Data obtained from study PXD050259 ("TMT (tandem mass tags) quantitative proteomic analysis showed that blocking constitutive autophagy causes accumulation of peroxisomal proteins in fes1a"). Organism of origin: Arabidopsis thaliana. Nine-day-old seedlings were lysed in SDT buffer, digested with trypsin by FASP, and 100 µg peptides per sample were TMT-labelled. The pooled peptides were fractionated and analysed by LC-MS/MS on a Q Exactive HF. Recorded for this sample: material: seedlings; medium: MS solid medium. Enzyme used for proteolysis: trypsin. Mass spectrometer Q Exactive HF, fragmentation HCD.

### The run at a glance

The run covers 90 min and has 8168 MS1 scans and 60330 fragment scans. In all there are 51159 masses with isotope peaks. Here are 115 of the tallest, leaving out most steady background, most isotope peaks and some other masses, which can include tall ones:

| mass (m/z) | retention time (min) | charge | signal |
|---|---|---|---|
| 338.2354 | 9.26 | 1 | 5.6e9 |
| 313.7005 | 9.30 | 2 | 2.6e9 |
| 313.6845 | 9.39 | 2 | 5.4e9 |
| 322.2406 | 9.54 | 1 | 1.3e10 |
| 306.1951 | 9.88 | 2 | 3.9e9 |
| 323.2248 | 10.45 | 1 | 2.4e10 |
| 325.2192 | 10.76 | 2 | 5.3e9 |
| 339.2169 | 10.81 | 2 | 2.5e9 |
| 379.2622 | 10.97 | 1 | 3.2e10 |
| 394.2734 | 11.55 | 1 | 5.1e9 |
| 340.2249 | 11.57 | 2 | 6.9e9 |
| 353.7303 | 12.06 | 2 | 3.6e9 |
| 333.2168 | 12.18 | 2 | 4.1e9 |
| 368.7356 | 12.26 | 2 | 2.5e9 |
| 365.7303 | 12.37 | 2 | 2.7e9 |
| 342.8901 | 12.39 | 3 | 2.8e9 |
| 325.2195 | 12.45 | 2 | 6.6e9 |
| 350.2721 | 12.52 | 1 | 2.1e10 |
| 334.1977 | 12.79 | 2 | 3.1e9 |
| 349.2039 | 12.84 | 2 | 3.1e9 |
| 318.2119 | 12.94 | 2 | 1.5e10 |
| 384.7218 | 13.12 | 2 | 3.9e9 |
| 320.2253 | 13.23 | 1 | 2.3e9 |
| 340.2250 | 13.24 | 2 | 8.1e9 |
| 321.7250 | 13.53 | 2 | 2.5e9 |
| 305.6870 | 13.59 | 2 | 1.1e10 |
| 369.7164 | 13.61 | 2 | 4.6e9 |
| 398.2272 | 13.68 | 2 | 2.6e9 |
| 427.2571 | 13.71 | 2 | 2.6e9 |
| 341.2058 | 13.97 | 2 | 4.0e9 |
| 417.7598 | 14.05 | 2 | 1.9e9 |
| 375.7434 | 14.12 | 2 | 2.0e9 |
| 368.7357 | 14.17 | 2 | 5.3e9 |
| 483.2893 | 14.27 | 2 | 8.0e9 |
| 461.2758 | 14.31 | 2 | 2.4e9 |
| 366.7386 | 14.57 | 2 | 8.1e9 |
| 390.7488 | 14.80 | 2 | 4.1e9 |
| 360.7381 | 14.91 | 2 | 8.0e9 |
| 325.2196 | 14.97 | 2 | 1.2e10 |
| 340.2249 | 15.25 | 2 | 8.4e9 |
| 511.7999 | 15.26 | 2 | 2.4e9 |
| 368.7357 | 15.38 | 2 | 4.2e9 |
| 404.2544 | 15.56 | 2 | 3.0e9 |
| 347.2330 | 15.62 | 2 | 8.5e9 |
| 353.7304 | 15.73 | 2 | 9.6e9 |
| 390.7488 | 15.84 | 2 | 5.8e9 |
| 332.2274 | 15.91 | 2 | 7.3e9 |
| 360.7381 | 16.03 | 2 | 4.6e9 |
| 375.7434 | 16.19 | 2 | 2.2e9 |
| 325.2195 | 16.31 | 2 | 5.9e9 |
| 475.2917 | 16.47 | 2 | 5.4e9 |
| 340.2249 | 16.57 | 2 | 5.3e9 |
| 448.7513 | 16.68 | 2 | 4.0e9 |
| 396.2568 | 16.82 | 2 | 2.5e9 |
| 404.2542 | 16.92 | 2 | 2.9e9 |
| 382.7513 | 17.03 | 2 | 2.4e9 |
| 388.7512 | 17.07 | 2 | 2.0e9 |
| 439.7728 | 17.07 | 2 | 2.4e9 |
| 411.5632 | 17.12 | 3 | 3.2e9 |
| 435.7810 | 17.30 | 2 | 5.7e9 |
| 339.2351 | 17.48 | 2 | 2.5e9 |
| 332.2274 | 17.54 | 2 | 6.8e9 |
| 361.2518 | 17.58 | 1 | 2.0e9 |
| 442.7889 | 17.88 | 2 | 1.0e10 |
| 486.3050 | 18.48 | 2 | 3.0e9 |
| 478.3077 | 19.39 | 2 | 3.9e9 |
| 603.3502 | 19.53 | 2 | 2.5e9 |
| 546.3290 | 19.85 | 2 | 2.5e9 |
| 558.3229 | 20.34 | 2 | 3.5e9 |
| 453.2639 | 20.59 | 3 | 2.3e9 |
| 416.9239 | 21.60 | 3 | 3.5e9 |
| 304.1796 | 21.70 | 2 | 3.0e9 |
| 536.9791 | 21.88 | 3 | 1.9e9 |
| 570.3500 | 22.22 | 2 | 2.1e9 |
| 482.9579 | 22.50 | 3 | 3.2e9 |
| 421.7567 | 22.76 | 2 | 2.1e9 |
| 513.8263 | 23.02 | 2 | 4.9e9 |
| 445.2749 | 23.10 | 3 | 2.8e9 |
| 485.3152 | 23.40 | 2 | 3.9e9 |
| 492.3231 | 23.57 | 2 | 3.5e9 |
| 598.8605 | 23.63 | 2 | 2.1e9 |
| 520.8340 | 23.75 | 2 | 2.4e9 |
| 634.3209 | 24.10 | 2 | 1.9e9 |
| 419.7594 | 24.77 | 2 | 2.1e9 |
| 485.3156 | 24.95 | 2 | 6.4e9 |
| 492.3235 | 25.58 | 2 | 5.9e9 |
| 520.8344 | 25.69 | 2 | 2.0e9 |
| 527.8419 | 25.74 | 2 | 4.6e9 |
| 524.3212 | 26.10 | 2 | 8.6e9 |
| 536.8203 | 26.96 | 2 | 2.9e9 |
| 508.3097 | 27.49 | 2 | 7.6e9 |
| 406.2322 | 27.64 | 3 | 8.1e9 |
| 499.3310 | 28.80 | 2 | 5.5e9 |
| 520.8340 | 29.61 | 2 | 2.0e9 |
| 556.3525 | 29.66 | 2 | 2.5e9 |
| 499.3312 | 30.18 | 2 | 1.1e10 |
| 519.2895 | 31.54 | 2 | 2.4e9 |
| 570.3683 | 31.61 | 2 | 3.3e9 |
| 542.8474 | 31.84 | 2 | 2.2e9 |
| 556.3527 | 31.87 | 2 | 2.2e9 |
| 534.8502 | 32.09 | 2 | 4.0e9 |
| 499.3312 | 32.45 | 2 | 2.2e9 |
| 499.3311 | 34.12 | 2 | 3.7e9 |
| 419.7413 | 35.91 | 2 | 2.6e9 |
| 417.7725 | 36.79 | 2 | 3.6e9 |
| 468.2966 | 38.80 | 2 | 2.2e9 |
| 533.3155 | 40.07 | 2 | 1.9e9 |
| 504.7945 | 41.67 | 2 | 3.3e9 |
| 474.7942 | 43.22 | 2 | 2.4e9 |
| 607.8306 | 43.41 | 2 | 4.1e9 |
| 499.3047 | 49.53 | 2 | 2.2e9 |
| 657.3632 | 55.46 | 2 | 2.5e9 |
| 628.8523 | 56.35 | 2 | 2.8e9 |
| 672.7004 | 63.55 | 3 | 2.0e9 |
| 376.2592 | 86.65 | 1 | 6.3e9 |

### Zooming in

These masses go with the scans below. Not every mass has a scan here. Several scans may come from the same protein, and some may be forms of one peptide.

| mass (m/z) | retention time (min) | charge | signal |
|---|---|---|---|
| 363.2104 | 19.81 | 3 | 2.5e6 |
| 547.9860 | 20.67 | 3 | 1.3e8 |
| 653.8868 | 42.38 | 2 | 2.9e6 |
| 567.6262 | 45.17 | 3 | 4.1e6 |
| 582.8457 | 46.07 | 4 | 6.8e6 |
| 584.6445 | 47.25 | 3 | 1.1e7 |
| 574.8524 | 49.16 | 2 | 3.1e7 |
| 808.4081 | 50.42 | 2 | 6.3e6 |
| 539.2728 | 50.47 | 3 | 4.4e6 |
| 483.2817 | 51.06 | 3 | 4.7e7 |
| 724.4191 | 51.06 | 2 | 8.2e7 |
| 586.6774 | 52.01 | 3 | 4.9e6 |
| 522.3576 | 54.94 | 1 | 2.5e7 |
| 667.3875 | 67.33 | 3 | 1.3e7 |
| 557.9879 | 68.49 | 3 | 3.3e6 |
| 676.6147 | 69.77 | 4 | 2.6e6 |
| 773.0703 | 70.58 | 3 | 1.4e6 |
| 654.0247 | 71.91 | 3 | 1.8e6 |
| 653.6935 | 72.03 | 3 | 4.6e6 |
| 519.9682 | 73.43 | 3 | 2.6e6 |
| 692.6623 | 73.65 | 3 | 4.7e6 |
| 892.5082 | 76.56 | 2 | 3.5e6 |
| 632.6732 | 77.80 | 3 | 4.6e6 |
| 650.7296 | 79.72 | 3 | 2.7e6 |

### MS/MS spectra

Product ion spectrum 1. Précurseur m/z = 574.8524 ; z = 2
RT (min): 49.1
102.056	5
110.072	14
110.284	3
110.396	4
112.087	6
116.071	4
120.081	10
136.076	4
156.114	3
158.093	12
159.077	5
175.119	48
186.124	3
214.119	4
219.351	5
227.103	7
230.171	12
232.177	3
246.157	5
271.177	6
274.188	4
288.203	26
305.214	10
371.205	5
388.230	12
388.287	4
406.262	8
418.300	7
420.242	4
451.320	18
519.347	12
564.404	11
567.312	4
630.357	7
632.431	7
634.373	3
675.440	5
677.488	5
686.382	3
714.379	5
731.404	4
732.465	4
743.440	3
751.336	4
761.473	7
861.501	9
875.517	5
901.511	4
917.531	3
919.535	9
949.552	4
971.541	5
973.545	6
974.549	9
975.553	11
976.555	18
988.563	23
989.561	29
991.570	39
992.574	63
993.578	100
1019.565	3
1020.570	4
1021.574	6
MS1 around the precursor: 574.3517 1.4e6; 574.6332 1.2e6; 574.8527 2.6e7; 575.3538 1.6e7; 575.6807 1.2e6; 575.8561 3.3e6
Interpretation: [TMTpro]-TILENVR
Assignment confidence: moderate
Source protein: ABC transporter D family member 1 (ABCD1, Q94FB9), if the peptide is right
Fragment ions:
immonium E: 102.056
immonium R-NH3: 112.087
y1-NH3: 158.093
y1: 175.119
y2: 274.188
intact tag: 305.214
y3-NH3: 371.205
y3: 388.230
b1: 406.262
b2: 519.347
y5: 630.357
b3: 632.431
y6: 743.440
b4: 761.473
b5: 875.517

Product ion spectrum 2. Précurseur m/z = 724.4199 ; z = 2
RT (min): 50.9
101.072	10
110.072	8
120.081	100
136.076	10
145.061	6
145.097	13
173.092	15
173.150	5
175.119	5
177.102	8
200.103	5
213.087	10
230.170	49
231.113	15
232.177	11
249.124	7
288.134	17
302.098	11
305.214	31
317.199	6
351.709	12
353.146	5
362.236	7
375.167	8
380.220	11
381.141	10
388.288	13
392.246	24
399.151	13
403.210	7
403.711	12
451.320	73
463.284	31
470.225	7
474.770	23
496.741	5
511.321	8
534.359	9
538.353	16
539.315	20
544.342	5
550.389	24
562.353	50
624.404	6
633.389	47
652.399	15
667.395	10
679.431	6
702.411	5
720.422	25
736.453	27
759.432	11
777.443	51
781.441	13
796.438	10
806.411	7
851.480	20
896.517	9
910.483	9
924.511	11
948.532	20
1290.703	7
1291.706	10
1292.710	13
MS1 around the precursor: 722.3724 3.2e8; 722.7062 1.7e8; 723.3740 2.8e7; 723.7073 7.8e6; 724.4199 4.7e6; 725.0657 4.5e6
Interpretation: [TMTpro]-SFIEESK[TMTpro]
Assignment confidence: very high
Source protein: Protein BTR1 (BTR1, Q9LZ82)
Fragment ions:
immonium F: 120.081
intact tag: 305.214
b1: 392.246
y1: 451.320
a2: 511.321
y2: 538.353
b2: 539.315
a3: 624.404
b3: 652.399
y3: 667.395
b4: 781.441
y4: 796.438
b5: 910.483

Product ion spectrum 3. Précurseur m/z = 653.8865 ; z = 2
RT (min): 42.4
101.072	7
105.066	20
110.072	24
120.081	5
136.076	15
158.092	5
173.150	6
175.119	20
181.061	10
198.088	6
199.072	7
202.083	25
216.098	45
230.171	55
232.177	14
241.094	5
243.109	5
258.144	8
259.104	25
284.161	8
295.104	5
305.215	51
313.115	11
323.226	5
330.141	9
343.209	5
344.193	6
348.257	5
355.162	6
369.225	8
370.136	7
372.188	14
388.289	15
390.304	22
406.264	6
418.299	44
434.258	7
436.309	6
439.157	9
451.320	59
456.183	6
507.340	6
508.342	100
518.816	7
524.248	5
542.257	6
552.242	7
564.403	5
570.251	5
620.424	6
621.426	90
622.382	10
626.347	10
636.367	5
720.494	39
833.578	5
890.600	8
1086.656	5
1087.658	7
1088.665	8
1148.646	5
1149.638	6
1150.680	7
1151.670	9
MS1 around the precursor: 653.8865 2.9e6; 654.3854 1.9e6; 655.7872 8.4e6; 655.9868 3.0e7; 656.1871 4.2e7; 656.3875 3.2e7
Interpretation: SQNSGLVLGK[TMTpro]
Assignment confidence: very high
Source protein: Methylthioalkylmalate synthase 1, chloroplastic (MAM1, Q9FG67) (or a close relative)
Fragment ions:
immonium Q: 101.072
b2-H2O: 198.088
b2-NH3: 199.072
b2: 216.098
int NSG-H2O: 241.094
int SGL: 258.144
int NSG: 259.104
intact tag: 305.215
b3-NH3: 313.115
b3: 330.141
int NSGL: 372.188
y1: 451.320
b5-H2O: 456.183
y2: 508.342
b6-NH3: 570.251
y3: 621.426
y4: 720.494
y5: 833.578
y6: 890.600

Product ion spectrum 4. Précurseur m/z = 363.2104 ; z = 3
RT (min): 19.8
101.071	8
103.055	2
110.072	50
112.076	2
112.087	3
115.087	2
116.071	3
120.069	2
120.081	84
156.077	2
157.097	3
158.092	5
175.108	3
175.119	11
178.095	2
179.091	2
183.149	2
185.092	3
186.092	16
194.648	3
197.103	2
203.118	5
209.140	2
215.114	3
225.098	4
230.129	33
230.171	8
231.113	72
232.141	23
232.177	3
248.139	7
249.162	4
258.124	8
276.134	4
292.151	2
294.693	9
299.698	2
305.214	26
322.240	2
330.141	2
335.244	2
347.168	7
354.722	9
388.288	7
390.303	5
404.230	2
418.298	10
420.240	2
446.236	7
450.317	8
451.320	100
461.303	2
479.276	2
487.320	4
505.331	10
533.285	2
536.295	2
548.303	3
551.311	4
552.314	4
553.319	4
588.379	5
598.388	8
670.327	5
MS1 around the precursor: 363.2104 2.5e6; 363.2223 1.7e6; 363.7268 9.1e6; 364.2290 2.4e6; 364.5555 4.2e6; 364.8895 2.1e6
Interpretation: [TMTpro]-ISHVDGR
Assignment confidence: very high
Source protein: ABC transporter D family member 1 (ABCD1, Q94FB9)
Fragment ions:
immonium H: 110.072
immonium R-NH3: 112.087
y1-NH3: 158.092
y1: 175.119
y2-NH3: 215.114
y2: 232.141
y5²⁺: 292.151
intact tag: 305.214
y3-NH3: 330.141
y3: 347.168
a1: 390.303
b1: 418.298
y4: 446.236
b2-H2O: 487.320
b2: 505.331
y6: 670.327

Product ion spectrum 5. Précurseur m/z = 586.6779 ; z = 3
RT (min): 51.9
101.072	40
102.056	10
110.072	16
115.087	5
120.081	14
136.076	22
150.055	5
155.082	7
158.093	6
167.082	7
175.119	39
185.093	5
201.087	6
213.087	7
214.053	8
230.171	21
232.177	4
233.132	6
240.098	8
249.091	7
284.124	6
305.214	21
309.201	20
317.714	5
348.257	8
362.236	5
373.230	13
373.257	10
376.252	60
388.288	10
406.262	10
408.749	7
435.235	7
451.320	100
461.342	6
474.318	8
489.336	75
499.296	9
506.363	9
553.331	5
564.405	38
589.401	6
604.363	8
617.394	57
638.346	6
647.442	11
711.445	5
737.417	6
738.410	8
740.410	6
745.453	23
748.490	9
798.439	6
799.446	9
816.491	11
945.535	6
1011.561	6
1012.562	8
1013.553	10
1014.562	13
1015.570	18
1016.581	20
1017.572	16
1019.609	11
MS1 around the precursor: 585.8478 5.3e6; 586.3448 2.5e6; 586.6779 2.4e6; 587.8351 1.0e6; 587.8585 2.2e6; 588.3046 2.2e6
Interpretation: [TMTpro]-AIQQAETM[Oxidation]IK[TMTpro] picked at isotope +1
Assignment confidence: very high
Source protein: Protein BTR1 (BTR1, Q9LZ82)
Fragment ions:
immonium Q: 101.072
immonium E: 102.056
int AE: 201.087
int TM[Oxidation]: 249.091
intact tag: 305.214
a1: 348.257
b1: 376.252
y1: 451.320
a2: 461.342
b2: 489.336
y2: 564.405
a3: 589.401
b3: 617.394
y3-CH4SO: 647.442
y3: 711.445
b4: 745.453
y4-CH4SO: 748.490
b5: 816.491
b6: 945.535
y6: 1012.562

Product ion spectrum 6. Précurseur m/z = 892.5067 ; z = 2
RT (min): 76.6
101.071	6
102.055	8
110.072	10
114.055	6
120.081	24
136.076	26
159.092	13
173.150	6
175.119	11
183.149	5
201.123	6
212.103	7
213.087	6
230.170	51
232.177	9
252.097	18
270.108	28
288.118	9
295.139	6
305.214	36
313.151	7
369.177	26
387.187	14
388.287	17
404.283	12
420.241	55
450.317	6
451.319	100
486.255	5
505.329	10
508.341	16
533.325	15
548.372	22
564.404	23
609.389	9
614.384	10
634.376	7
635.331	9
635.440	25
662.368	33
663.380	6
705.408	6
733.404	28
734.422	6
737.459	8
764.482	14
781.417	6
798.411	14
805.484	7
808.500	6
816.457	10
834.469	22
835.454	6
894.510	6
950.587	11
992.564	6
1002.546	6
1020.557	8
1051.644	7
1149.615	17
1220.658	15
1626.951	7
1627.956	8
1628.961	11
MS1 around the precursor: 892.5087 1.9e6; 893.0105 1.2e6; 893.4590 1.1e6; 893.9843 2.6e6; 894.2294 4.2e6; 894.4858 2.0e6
Interpretation: [TMTpro]-DIEATWEALK[TMTpro]
Assignment confidence: very high
Source protein: Methylthioalkylmalate synthase 1, chloroplastic (MAM1, Q9FG67) (or a close relative)
Fragment ions:
immonium E: 102.055
immonium W: 159.092
intact tag: 305.214
b1: 420.241
y1: 451.319
a2: 505.329
b2: 533.325
y2: 564.404
a3: 634.376
y3: 635.440
b3: 662.368
a4: 705.408
b4: 733.404
y4: 764.482

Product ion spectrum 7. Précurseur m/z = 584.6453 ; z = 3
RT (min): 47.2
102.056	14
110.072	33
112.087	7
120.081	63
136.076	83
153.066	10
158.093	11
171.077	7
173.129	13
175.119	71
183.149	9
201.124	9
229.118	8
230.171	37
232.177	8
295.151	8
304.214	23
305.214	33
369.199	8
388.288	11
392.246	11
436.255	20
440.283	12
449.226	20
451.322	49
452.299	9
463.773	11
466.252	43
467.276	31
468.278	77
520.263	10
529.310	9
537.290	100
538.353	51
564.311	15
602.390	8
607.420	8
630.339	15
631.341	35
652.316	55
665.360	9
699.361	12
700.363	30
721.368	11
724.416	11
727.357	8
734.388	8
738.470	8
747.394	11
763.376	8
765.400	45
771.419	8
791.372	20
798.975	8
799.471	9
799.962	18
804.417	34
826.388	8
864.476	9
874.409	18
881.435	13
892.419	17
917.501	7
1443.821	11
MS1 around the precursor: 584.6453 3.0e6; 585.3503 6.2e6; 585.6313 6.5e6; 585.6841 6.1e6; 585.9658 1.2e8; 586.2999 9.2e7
Interpretation: [TMTpro]-MQTSEFGESK[TMTpro]
Assignment confidence: high
Source protein: Peroxisomal adenine nucleotide carrier 1 (PNC1, Q9MA90)
Fragment ions:
immonium E: 102.056
immonium F: 120.081
intact tag: 305.214
b1: 436.255
y1: 451.322
y2: 538.353
b2: 564.311
b3: 665.360
y4: 724.416
b4-H2O: 734.388
b5: 881.435

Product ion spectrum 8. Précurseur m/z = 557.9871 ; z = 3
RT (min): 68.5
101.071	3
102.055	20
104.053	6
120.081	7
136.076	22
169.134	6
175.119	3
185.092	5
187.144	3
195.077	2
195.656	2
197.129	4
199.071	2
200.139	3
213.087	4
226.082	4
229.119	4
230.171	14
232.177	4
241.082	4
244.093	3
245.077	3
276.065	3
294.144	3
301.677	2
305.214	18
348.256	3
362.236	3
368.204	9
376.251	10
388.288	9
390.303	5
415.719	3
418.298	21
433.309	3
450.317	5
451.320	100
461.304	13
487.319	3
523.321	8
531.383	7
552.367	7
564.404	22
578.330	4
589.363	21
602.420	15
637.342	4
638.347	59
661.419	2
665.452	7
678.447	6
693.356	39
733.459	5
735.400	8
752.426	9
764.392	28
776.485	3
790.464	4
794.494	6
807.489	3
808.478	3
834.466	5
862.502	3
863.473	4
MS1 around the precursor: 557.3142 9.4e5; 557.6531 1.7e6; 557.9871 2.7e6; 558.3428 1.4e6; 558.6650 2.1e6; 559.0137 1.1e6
Interpretation: [TMTpro]-LLAMEEETK[TMTpro]
Assignment confidence: very high
Source protein: Filament-like plant protein 4 (FPP4, Q0WSY2) (or a close relative)
Fragment ions:
immonium E: 102.055
immonium M: 104.053
intact tag: 305.214
a1: 390.303
b1: 418.298
y1-H2O: 433.309
y1: 451.320
b2: 531.383
y2: 552.367
b3: 602.420
b4: 733.459
b5: 862.502

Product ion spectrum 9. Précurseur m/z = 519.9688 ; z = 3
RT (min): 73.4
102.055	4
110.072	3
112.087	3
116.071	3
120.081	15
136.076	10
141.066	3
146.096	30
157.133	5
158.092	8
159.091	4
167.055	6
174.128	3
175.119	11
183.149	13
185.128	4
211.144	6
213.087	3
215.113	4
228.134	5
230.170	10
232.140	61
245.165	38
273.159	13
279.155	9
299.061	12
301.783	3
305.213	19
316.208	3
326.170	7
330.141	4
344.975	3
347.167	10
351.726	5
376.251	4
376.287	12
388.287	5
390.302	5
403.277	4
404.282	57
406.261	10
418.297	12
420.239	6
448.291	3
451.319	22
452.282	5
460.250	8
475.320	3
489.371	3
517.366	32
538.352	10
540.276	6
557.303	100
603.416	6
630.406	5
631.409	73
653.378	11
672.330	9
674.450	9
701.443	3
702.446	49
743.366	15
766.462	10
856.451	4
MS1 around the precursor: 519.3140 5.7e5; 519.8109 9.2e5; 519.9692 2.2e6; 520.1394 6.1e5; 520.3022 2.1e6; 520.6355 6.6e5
Interpretation: [TMTpro]-LGRAEM[Oxidation]EK[TMTpro]
Assignment confidence: high
Source protein: Protein kinase PINOID 2 (PID2, Q64FQ2)
Fragment ions:
immonium E: 102.055
immonium R-NH3: 112.087
intact tag: 305.213
b3²⁺: 316.208
b4²⁺: 351.726
a1: 390.302
b1: 418.297
y1: 451.319
b2: 475.320
a3: 603.416
b3: 631.409
b4: 702.446
y4: 856.451

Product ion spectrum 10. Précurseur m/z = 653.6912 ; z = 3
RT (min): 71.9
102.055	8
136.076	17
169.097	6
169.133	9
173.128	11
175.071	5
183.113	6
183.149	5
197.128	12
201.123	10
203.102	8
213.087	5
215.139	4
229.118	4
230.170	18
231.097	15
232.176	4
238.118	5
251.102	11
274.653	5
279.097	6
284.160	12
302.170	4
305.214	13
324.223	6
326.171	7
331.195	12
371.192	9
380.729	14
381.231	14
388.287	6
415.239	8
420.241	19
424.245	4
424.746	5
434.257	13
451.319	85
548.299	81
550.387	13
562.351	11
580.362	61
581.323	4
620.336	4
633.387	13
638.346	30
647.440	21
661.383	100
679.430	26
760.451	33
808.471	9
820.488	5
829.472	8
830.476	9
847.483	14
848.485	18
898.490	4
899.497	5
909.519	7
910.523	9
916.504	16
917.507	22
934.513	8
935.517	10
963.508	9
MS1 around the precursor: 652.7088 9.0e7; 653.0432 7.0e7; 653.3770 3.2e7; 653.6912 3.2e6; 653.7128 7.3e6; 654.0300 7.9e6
Interpretation: [TMTpro]-EFGPIDYDAPVK[TMTpro]
Assignment confidence: high
Source protein: Tetratricopeptide repeat (TPR)-like superfamily protein (At1g78915, F4IBX5)
Fragment ions:
immonium E: 102.055
immonium Y: 136.076
intact tag: 305.214
y3²⁺: 324.223
int PID: 326.171
b1: 434.257
y1: 451.319
y2: 550.387
b2: 581.323
b3-H2O: 620.336
b3: 638.346
y3: 647.440
a5: 820.488
b5-H2O: 830.476
b5: 848.485
a6: 935.517
b6: 963.508
Probably co-isolated: [TMTpro]-DQIVSSLTEVEK[TMTpro] [z=3] - b2 548.299, y2 580.362, b3 661.383, y3 679.430, b4 760.451, y4 808.471, b5 847.483, y5 909.519, b6 934.513

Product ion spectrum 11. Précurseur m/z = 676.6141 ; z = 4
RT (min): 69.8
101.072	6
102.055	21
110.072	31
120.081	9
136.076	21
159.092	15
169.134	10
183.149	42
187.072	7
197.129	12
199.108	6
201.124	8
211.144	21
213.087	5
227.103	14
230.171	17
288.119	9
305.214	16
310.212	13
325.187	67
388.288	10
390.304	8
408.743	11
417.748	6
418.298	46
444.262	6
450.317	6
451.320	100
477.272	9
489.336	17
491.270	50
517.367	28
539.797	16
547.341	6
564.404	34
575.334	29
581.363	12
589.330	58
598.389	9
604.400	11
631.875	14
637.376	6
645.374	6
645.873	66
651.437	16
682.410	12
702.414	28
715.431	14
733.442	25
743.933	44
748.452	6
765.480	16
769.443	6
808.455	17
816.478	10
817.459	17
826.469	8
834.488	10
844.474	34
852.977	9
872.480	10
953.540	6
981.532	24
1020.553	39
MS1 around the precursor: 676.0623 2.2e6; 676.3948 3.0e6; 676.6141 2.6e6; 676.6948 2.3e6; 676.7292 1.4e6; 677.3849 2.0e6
Interpretation: [TMTpro]-LYTSGESSTEAGSILDSHLK[TMTpro]
Assignment confidence: high
Source protein: ABC transporter D family member 1 (ABCD1, Q94FB9)
Fragment ions:
immonium E: 102.055
immonium H: 110.072
immonium Y: 136.076
intact tag: 305.214
a1: 390.304
b1: 418.298
y1: 451.320
y2: 564.404
b2: 581.363
y9²⁺: 637.376
b3: 682.410
b4: 769.443
b5-H2O: 808.455
b5: 826.469

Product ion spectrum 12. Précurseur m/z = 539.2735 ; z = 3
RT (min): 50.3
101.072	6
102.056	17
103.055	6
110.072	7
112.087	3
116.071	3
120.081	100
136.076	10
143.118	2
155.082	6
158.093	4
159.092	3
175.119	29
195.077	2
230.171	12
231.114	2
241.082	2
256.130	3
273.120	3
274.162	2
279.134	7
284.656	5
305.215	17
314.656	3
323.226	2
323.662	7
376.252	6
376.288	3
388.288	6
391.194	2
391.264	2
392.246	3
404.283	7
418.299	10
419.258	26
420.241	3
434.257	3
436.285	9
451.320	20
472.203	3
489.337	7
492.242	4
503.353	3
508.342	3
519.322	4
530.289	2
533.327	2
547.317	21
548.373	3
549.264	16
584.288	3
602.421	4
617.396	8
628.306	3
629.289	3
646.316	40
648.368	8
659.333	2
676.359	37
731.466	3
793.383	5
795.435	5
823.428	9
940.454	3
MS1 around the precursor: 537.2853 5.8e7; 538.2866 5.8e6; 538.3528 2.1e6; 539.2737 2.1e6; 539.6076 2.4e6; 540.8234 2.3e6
Interpretation: [TMTpro]-NQEFFPGTTDR
Assignment confidence: very high
Source protein: Protein BTR1 (BTR1, Q9LZ82)
Fragment ions:
immonium Q: 101.072
immonium E: 102.056
immonium R-NH3: 112.087
immonium F: 120.081
int PG: 155.082
y1-NH3: 158.093
y1: 175.119
int PGT: 256.130
y2-NH3: 273.120
intact tag: 305.215
y6-H2O²⁺: 314.656
y6²⁺: 323.662
y3: 391.194
a1: 391.264
b1: 419.258
int PGTTD: 472.203
y4: 492.242
a2: 519.322
b2-NH3: 530.289
b2: 547.317
y5: 549.264
y6-H2O: 628.306
y6-NH3: 629.289
y6: 646.316
a3: 648.368
b3-NH3: 659.333
b3: 676.359
y7: 793.383
a4: 795.435
b4: 823.428
y8: 940.454

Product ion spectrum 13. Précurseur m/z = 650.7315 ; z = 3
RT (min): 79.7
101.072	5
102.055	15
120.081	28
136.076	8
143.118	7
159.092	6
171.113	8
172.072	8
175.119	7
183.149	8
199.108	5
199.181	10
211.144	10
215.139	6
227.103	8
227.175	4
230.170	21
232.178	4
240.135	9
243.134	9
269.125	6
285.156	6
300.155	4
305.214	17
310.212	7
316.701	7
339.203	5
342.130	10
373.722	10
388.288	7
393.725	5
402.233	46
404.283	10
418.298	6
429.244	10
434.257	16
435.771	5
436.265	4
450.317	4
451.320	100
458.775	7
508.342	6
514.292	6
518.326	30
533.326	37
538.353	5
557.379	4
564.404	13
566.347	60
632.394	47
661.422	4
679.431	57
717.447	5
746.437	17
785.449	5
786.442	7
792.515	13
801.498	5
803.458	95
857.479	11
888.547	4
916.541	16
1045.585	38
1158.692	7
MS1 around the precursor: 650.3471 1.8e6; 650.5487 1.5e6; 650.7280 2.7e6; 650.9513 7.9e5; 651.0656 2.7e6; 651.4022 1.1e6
Interpretation: [TMTpro]-EVVNGLELILDK[TMTpro]
Assignment confidence: very high
Source protein: Protein BTR1 (BTR1, Q9LZ82)
Fragment ions:
immonium E: 102.055
int GL-CO: 143.118
int GL: 171.113
int NG: 172.072
int LI-CO: 199.181
int LE-CO: 215.139
int LI: 227.175
int LE: 243.134
int NGL: 285.156
int GLE: 300.155
intact tag: 305.214
b1: 434.257
y1: 451.320
b2: 533.326
y2: 566.347
b3: 632.394
y3-H2O: 661.422
y3: 679.431
b4: 746.437
b5-H2O: 785.449
y4: 792.515
b5: 803.458
a6: 888.547
b6: 916.541
b7: 1045.585

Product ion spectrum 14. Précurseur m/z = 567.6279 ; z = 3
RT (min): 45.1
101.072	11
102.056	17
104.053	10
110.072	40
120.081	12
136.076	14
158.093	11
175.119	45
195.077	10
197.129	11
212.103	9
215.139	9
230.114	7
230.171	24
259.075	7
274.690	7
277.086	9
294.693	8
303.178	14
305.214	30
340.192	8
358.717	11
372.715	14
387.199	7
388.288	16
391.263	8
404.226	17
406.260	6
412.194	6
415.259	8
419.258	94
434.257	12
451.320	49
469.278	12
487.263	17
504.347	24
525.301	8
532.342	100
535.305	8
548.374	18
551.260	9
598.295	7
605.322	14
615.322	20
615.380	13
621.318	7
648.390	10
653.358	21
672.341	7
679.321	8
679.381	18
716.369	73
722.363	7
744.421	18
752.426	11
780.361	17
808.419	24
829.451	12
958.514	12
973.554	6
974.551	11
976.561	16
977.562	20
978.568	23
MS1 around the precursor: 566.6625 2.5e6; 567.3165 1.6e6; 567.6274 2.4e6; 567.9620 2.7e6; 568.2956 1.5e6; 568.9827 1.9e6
Interpretation: [TMTpro]-NIM[Oxidation]EITQM[Oxidation]TGAR
Assignment confidence: very high
Source protein: Protein BTR1 (BTR1, Q9LZ82)
Fragment ions:
immonium Q: 101.072
immonium E: 102.056
immonium M: 104.053
y1-NH3: 158.093
y1: 175.119
int TGA-H2O: 212.103
int TGA: 230.114
y3: 303.178
intact tag: 305.214
y4-NH3: 387.199
a1: 391.263
y4: 404.226
b1: 419.258
y5-CH4SO: 487.263
a2: 504.347
b2: 532.342
y5: 551.260
y6-CH4SO: 615.322
b3-CH4SO: 615.380
y6: 679.321
b3: 679.381
y7-CH4SO: 716.369
b4-CH4SO: 744.421
y7: 780.361
b4: 808.419
y8-CH4SO: 829.451

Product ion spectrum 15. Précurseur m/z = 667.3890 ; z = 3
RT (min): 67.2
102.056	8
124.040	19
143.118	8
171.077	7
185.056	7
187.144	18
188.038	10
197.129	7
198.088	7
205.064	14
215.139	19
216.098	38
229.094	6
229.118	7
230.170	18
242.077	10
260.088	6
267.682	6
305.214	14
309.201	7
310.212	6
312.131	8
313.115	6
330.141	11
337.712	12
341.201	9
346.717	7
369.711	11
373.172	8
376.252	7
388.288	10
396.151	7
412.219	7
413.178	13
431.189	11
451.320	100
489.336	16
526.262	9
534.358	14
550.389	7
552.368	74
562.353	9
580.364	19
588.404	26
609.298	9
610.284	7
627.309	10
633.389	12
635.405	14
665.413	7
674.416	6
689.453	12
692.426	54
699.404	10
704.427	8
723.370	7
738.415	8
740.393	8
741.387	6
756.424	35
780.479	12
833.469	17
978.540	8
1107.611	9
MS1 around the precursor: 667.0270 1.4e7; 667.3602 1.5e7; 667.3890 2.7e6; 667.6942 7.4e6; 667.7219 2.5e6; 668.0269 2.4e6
Interpretation: [TMTpro]-ALVTSSDEISLEK[TMTpro]
Assignment confidence: very high
Source protein: Methylthioalkylmalate synthase 1, chloroplastic (MAM1, Q9FG67)
Fragment ions:
immonium E: 102.056
intact tag: 305.214
b1: 376.252
y1: 451.320
b2: 489.336
y2-H2O: 562.353
y2: 580.364
b3: 588.404
b4: 689.453
y4: 780.479
b7: 978.540

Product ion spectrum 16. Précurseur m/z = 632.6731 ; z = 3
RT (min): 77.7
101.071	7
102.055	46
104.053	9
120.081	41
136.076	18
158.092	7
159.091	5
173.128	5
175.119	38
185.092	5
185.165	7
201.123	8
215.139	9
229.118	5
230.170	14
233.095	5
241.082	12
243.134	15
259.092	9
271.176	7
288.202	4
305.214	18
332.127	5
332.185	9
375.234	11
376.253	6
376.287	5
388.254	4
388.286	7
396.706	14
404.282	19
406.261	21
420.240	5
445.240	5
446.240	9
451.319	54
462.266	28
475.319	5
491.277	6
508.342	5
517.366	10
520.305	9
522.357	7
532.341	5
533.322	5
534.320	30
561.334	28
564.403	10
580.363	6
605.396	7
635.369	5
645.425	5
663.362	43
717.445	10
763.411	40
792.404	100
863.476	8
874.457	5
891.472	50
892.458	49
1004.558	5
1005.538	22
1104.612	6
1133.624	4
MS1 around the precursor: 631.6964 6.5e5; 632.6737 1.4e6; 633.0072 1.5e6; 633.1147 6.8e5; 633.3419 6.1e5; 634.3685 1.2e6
Interpretation: [TMTpro]-TQEEVIEMAVSSIR
Assignment confidence: very high
Source protein: Methylthioalkylmalate synthase 1, chloroplastic (MAM1, Q9FG67) (or a close relative)
Fragment ions:
immonium Q: 101.071
immonium E: 102.055
immonium M: 104.053
y1-NH3: 158.092
int SI-CO: 173.128
y1: 175.119
int SI: 201.123
int IE-CO: 215.139
int EV: 229.118
int EE-H2O: 241.082
int IE: 243.134
int EE: 259.092
y2-NH3: 271.176
y2: 288.202
intact tag: 305.214
int EMA: 332.127
y3: 375.234
b1: 406.261
y4-NH3: 445.240
y4: 462.266
b2: 534.320
y5: 561.334
a3: 635.369
b3: 663.362
y7: 763.411
b4: 792.404
a5: 863.476
b5: 891.472
y8: 892.458
b6: 1004.558
y9: 1005.538
y10: 1104.612

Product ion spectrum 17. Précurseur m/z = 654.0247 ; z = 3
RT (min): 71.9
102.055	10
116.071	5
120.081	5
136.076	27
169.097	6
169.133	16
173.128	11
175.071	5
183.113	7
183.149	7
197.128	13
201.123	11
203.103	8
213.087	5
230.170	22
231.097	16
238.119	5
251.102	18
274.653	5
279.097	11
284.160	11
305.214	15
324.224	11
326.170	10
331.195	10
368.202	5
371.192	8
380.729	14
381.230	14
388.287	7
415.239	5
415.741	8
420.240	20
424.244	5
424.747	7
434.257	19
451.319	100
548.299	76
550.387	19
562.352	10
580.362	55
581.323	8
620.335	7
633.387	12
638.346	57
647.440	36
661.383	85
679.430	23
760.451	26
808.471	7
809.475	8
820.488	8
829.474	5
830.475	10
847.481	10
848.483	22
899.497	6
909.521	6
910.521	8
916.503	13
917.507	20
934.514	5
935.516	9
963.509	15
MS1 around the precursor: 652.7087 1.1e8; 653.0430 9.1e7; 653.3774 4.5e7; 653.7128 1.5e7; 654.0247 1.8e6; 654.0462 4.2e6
Interpretation: [TMTpro]-EFGPIDYDAPVK[TMTpro] picked at isotope +1
Assignment confidence: high
Source protein: Tetratricopeptide repeat (TPR)-like superfamily protein (At1g78915, F4IBX5)
Fragment ions:
immonium E: 102.055
immonium F: 120.081
immonium Y: 136.076
int AP: 169.097
int PV-CO: 169.133
int PV: 197.128
int DY-CO: 251.102
int DY: 279.097
intact tag: 305.214
y3²⁺: 324.224
int PID: 326.170
b1: 434.257
y1: 451.319
y2: 550.387
b2: 581.323
b3-H2O: 620.335
b3: 638.346
y3: 647.440
a5: 820.488
b5-H2O: 830.475
b5: 848.483
a6: 935.516
b6: 963.509

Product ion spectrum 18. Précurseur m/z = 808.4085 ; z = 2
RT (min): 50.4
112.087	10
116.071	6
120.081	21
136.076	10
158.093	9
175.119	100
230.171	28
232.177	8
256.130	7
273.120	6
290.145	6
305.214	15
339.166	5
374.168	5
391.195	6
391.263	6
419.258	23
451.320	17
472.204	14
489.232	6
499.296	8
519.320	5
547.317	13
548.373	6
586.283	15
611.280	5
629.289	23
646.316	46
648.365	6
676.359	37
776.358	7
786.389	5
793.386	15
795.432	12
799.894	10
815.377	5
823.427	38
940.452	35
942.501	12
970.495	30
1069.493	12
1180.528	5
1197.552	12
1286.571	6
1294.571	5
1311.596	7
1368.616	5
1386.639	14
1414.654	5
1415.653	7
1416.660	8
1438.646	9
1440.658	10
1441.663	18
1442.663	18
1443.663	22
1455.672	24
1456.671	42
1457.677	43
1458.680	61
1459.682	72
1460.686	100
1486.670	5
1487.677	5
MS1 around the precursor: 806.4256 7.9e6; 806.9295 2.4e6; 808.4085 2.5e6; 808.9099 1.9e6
The same neutral mass as scan 12, in a different charge state and at about the same time. The peaks in common include that scan's b2, b3, b4, y1, y3, y6, y7 and y8.
Interpretation: [TMTpro]-NQEFFPGTTDR
Assignment confidence: very high
Source protein: Protein BTR1 (BTR1, Q9LZ82)
Fragment ions:
immonium R-NH3: 112.087
immonium F: 120.081
y1-NH3: 158.093
y1: 175.119
int PGT: 256.130
y2-NH3: 273.120
y2: 290.145
intact tag: 305.214
y3-NH3: 374.168
y3: 391.195
a1: 391.263
b1: 419.258
int PGTTD: 472.204
a2: 519.320
b2: 547.317
y6-NH3: 629.289
y6: 646.316
a3: 648.365
b3: 676.359
y7-NH3: 776.358
y7: 793.386
a4: 795.432
parent-NH3²⁺: 799.894
b4: 823.427
y8: 940.452
a5: 942.501
b5: 970.495
y9: 1069.493
y10-NH3: 1180.528
y10: 1197.552

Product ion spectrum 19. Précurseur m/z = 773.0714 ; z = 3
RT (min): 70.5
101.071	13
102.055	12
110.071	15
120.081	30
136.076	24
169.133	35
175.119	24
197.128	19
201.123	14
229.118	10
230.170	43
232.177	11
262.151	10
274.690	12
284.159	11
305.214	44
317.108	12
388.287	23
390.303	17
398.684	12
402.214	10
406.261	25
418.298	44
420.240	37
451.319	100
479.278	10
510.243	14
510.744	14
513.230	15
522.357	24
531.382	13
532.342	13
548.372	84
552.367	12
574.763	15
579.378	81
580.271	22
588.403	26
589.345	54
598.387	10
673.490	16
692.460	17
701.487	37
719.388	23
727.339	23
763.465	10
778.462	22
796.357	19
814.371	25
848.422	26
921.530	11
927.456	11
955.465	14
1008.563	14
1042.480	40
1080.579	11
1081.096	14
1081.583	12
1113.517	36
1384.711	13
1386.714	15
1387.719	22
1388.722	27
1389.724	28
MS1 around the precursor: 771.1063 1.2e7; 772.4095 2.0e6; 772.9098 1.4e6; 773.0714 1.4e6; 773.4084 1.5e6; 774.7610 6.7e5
Interpretation: [TMTpro]-N[Deamidated]C[Carbamidomethyl]FSIDAPVSGGDLGAK[TMTpro]
Assignment confidence: very high
Source protein: Probable 3-hydroxyisobutyrate dehydrogenase-like 1, mitochondrial (At4g29120, Q9SZE1)
Fragment ions:
immonium F: 120.081
int PVS: 284.159
intact tag: 305.214
int SGGD: 317.108
b1: 420.240
y1: 451.319
int PVSGGD: 513.230
y2: 522.357
y3: 579.378
b2: 580.271
y4: 692.460
b3: 727.339
b4-H2O: 796.357
b4: 814.371
y7: 921.530
b5: 927.456
y8: 1008.563
b6: 1042.480
b7: 1113.517

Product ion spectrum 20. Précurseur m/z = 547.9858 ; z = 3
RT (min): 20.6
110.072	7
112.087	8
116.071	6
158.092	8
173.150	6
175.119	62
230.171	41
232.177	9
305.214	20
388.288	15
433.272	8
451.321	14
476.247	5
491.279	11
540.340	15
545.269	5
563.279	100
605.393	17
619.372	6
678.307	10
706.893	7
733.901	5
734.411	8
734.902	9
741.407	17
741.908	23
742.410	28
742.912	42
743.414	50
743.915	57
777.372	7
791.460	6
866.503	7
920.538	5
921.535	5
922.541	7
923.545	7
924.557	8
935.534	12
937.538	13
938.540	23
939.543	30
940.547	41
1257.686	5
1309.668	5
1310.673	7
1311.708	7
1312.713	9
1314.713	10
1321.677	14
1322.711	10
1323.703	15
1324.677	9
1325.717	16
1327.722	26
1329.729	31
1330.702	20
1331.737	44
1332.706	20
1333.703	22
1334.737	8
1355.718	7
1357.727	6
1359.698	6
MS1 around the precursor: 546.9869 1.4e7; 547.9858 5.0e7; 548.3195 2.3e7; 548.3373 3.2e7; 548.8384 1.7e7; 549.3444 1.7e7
Interpretation: [TMTpro]-QK[TMTpro]VDSATER
Assignment confidence: very high
Source protein: Protein BTR1 (BTR1, Q9LZ82)
Fragment ions:
immonium R-NH3: 112.087
y1-NH3: 158.092
y1: 175.119
intact tag: 305.214
b1: 433.272
y4: 476.247
b4²⁺: 540.340
y5-H2O: 545.269
y5: 563.279
b6²⁺: 619.372
y6: 678.307
y7: 777.372

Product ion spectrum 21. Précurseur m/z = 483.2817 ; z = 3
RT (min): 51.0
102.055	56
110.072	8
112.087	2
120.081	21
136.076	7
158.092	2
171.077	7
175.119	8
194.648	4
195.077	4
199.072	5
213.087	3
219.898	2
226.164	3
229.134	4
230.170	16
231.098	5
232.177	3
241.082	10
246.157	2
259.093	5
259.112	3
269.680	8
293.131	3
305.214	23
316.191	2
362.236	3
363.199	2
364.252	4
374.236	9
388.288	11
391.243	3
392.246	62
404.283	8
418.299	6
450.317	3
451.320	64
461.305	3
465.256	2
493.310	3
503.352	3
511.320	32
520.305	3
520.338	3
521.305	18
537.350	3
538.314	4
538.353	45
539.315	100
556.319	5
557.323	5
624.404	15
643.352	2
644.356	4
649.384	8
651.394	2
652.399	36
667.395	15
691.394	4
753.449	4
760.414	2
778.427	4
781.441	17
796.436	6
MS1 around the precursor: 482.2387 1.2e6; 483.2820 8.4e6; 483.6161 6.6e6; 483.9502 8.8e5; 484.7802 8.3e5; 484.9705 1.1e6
The same neutral mass as scan 2, at another charge and at about the same time. The peaks in common include scan 2's b1, b2, b3, b4, y1, y2, y3 and y4.
Interpretation: [TMTpro]-SFIEESK[TMTpro]
Assignment confidence: very high
Source protein: Protein BTR1 (BTR1, Q9LZ82)
Fragment ions:
immonium E: 102.055
immonium F: 120.081
y1²⁺: 226.164
int EE-CO: 231.098
int EE-H2O: 241.082
int EE: 259.093
y2²⁺: 269.680
intact tag: 305.214
a1: 364.252
b1: 392.246
y1: 451.320
a2: 511.320
y2-H2O: 520.338
b2-H2O: 521.305
y2: 538.353
b2: 539.315
a3: 624.404
y3-H2O: 649.384
b3: 652.399
y3: 667.395
a4: 753.449
y4-H2O: 778.427
b4: 781.441
y4: 796.436

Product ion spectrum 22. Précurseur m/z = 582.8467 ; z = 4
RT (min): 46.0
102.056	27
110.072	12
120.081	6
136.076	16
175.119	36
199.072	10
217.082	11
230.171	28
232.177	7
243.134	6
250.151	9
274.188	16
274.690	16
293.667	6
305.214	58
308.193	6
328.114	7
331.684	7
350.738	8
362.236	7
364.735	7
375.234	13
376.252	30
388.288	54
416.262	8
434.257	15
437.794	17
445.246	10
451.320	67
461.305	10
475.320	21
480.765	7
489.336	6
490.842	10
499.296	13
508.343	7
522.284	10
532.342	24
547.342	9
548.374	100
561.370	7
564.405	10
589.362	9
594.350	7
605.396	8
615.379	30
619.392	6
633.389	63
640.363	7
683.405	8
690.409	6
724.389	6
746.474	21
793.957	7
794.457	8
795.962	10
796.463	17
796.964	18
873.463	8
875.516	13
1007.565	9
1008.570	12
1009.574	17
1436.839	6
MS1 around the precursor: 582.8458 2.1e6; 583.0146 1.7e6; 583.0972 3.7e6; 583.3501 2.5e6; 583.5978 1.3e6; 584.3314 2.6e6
Interpretation: [TMTpro]-AVGTLESEEQK[TMTpro]PK[TMTpro]
Assignment confidence: very high
Source protein: WRKY transcription factor 1 (WRKY1, Q9SI37)
Fragment ions:
immonium E: 102.056
y2²⁺: 274.690
intact tag: 305.214
b1: 376.252
y1: 451.320
b2: 475.320
y3²⁺: 490.842
b3: 532.342
y2: 548.374
a4: 605.396
b4-H2O: 615.379
y5²⁺: 619.392
b4: 633.389
int EQK[TMTpro]: 690.409
b5: 746.474
b6: 875.516

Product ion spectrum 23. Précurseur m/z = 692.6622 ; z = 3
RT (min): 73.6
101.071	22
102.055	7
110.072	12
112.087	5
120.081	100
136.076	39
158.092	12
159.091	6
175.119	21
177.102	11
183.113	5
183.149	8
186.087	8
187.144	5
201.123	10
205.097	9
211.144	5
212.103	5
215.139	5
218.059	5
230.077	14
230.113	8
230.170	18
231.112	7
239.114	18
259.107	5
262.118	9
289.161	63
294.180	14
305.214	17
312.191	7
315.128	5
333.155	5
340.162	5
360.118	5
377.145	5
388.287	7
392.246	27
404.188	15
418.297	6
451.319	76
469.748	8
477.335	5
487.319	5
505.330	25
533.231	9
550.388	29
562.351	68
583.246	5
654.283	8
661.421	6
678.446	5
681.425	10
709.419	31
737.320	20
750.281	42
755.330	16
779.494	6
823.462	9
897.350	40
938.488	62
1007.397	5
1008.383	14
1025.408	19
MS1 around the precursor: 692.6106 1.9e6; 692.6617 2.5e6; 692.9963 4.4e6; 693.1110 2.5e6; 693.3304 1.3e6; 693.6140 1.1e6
Interpretation: [TMTpro]-SLGFNDIQFGC[Carbamidomethyl]EDGGR
Assignment confidence: very high
Source protein: Methylthioalkylmalate synthase 1, chloroplastic (MAM1, Q9FG67)
Fragment ions:
immonium Q: 101.071
immonium E: 102.055
immonium R-NH3: 112.087
immonium F: 120.081
y1-NH3: 158.092
y1: 175.119
int GF-CO: 177.102
int GF: 205.097
int GC[Carbamidomethyl]: 218.059
int ND: 230.077
int FN: 262.118
y3: 289.161
intact tag: 305.214
int QFG: 333.155
int FND: 377.145
b1: 392.246
y4: 404.188
a2: 477.335
b2-H2O: 487.319
b2: 505.330
y5: 533.231
b3: 562.351
a4: 681.425
b4: 709.419
y7: 750.281
b5: 823.462
y8: 897.350
b6: 938.488
y9-H2O: 1007.397
y9-NH3: 1008.383
y9: 1025.408

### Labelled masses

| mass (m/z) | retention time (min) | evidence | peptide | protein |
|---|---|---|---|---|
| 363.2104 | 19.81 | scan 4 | [TMTpro]-ISHVDGR | ABCD1 |
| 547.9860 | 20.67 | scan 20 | [TMTpro]-QK[TMTpro]VDSATER | BTR1 |
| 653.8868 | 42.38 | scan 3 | SQNSGLVLGK[TMTpro] | MAM1 (or a close relative) |
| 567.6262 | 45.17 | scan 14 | [TMTpro]-NIM[Oxidation]EITQM[Oxidation]TGAR | BTR1 |
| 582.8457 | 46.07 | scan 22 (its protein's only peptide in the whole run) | [TMTpro]-AVGTLESEEQK[TMTpro]PK[TMTpro] | WRKY1 (rests on one peptide) |
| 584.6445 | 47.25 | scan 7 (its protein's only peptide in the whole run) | [TMTpro]-MQTSEFGESK[TMTpro] | PNC1 (rests on one peptide) |
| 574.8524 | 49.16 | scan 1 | [TMTpro]-TILENVR (uncertain) | ABCD1, if the peptide is right |
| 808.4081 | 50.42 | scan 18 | [TMTpro]-NQEFFPGTTDR | BTR1 |
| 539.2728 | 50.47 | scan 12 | [TMTpro]-NQEFFPGTTDR | BTR1 |
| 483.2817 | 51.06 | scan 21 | [TMTpro]-SFIEESK[TMTpro] | BTR1 |
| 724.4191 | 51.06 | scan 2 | [TMTpro]-SFIEESK[TMTpro] | BTR1 |
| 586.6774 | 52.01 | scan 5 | [TMTpro]-AIQQAETM[Oxidation]IK[TMTpro] picked at isotope +1 | BTR1 |
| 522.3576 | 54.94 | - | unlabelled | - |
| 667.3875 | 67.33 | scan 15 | [TMTpro]-ALVTSSDEISLEK[TMTpro] | MAM1 |
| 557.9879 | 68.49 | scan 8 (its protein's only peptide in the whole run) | [TMTpro]-LLAMEEETK[TMTpro] | FPP4 (or a close relative) (rests on one peptide) |
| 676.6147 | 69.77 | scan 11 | [TMTpro]-LYTSGESSTEAGSILDSHLK[TMTpro] | ABCD1 |
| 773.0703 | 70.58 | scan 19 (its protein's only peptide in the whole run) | [TMTpro]-N[Deamidated]C[Carbamidomethyl]FSIDAPVSGGDLGAK[TMTpro] | At4g29120 (rests on one peptide) |
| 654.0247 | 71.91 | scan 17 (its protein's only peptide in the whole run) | [TMTpro]-EFGPIDYDAPVK[TMTpro] picked at isotope +1 | Tetratricopeptide repeat (TPR)-like superfamily protein (F4IBX5) (rests on one peptide) |
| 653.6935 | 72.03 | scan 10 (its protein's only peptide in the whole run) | [TMTpro]-EFGPIDYDAPVK[TMTpro] | Tetratricopeptide repeat (TPR)-like superfamily protein (F4IBX5) (rests on one peptide) |
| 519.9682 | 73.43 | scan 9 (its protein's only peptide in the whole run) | [TMTpro]-LGRAEM[Oxidation]EK[TMTpro] | PID2 (rests on one peptide) |
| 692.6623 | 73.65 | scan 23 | [TMTpro]-SLGFNDIQFGC[Carbamidomethyl]EDGGR | MAM1 |
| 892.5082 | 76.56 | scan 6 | [TMTpro]-DIEATWEALK[TMTpro] | MAM1 (or a close relative) |
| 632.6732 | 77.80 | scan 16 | [TMTpro]-TQEEVIEMAVSSIR | MAM1 (or a close relative) |
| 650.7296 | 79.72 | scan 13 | [TMTpro]-EVVNGLELILDK[TMTpro] | BTR1 |

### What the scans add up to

- Scans 2, 5, 12, 13, 14, 18, 20 and 21: 6 peptides of Protein BTR1 (BTR1, Q9LZ82). These scans cover residues 73-83, 93-104, 145-151, 255-266 and 292-310 of its 313 residues.
- Scans 3, 6, 15, 16 and 23: 5 peptides of Methylthioalkylmalate synthase 1, chloroplastic (MAM1, Q9FG67). These scans cover residues 169-178, 203-216, 220-235, 416-425 and 472-484 of its 506 residues. 3 of the peptides could also come from a close relative.
- Scans 4 and 11: 2 peptides of ABC transporter D family member 1 (ABCD1, Q94FB9). These scans cover residues 198-204 and 1204-1223 of its 1337 residues. Scan 1 may belong here too.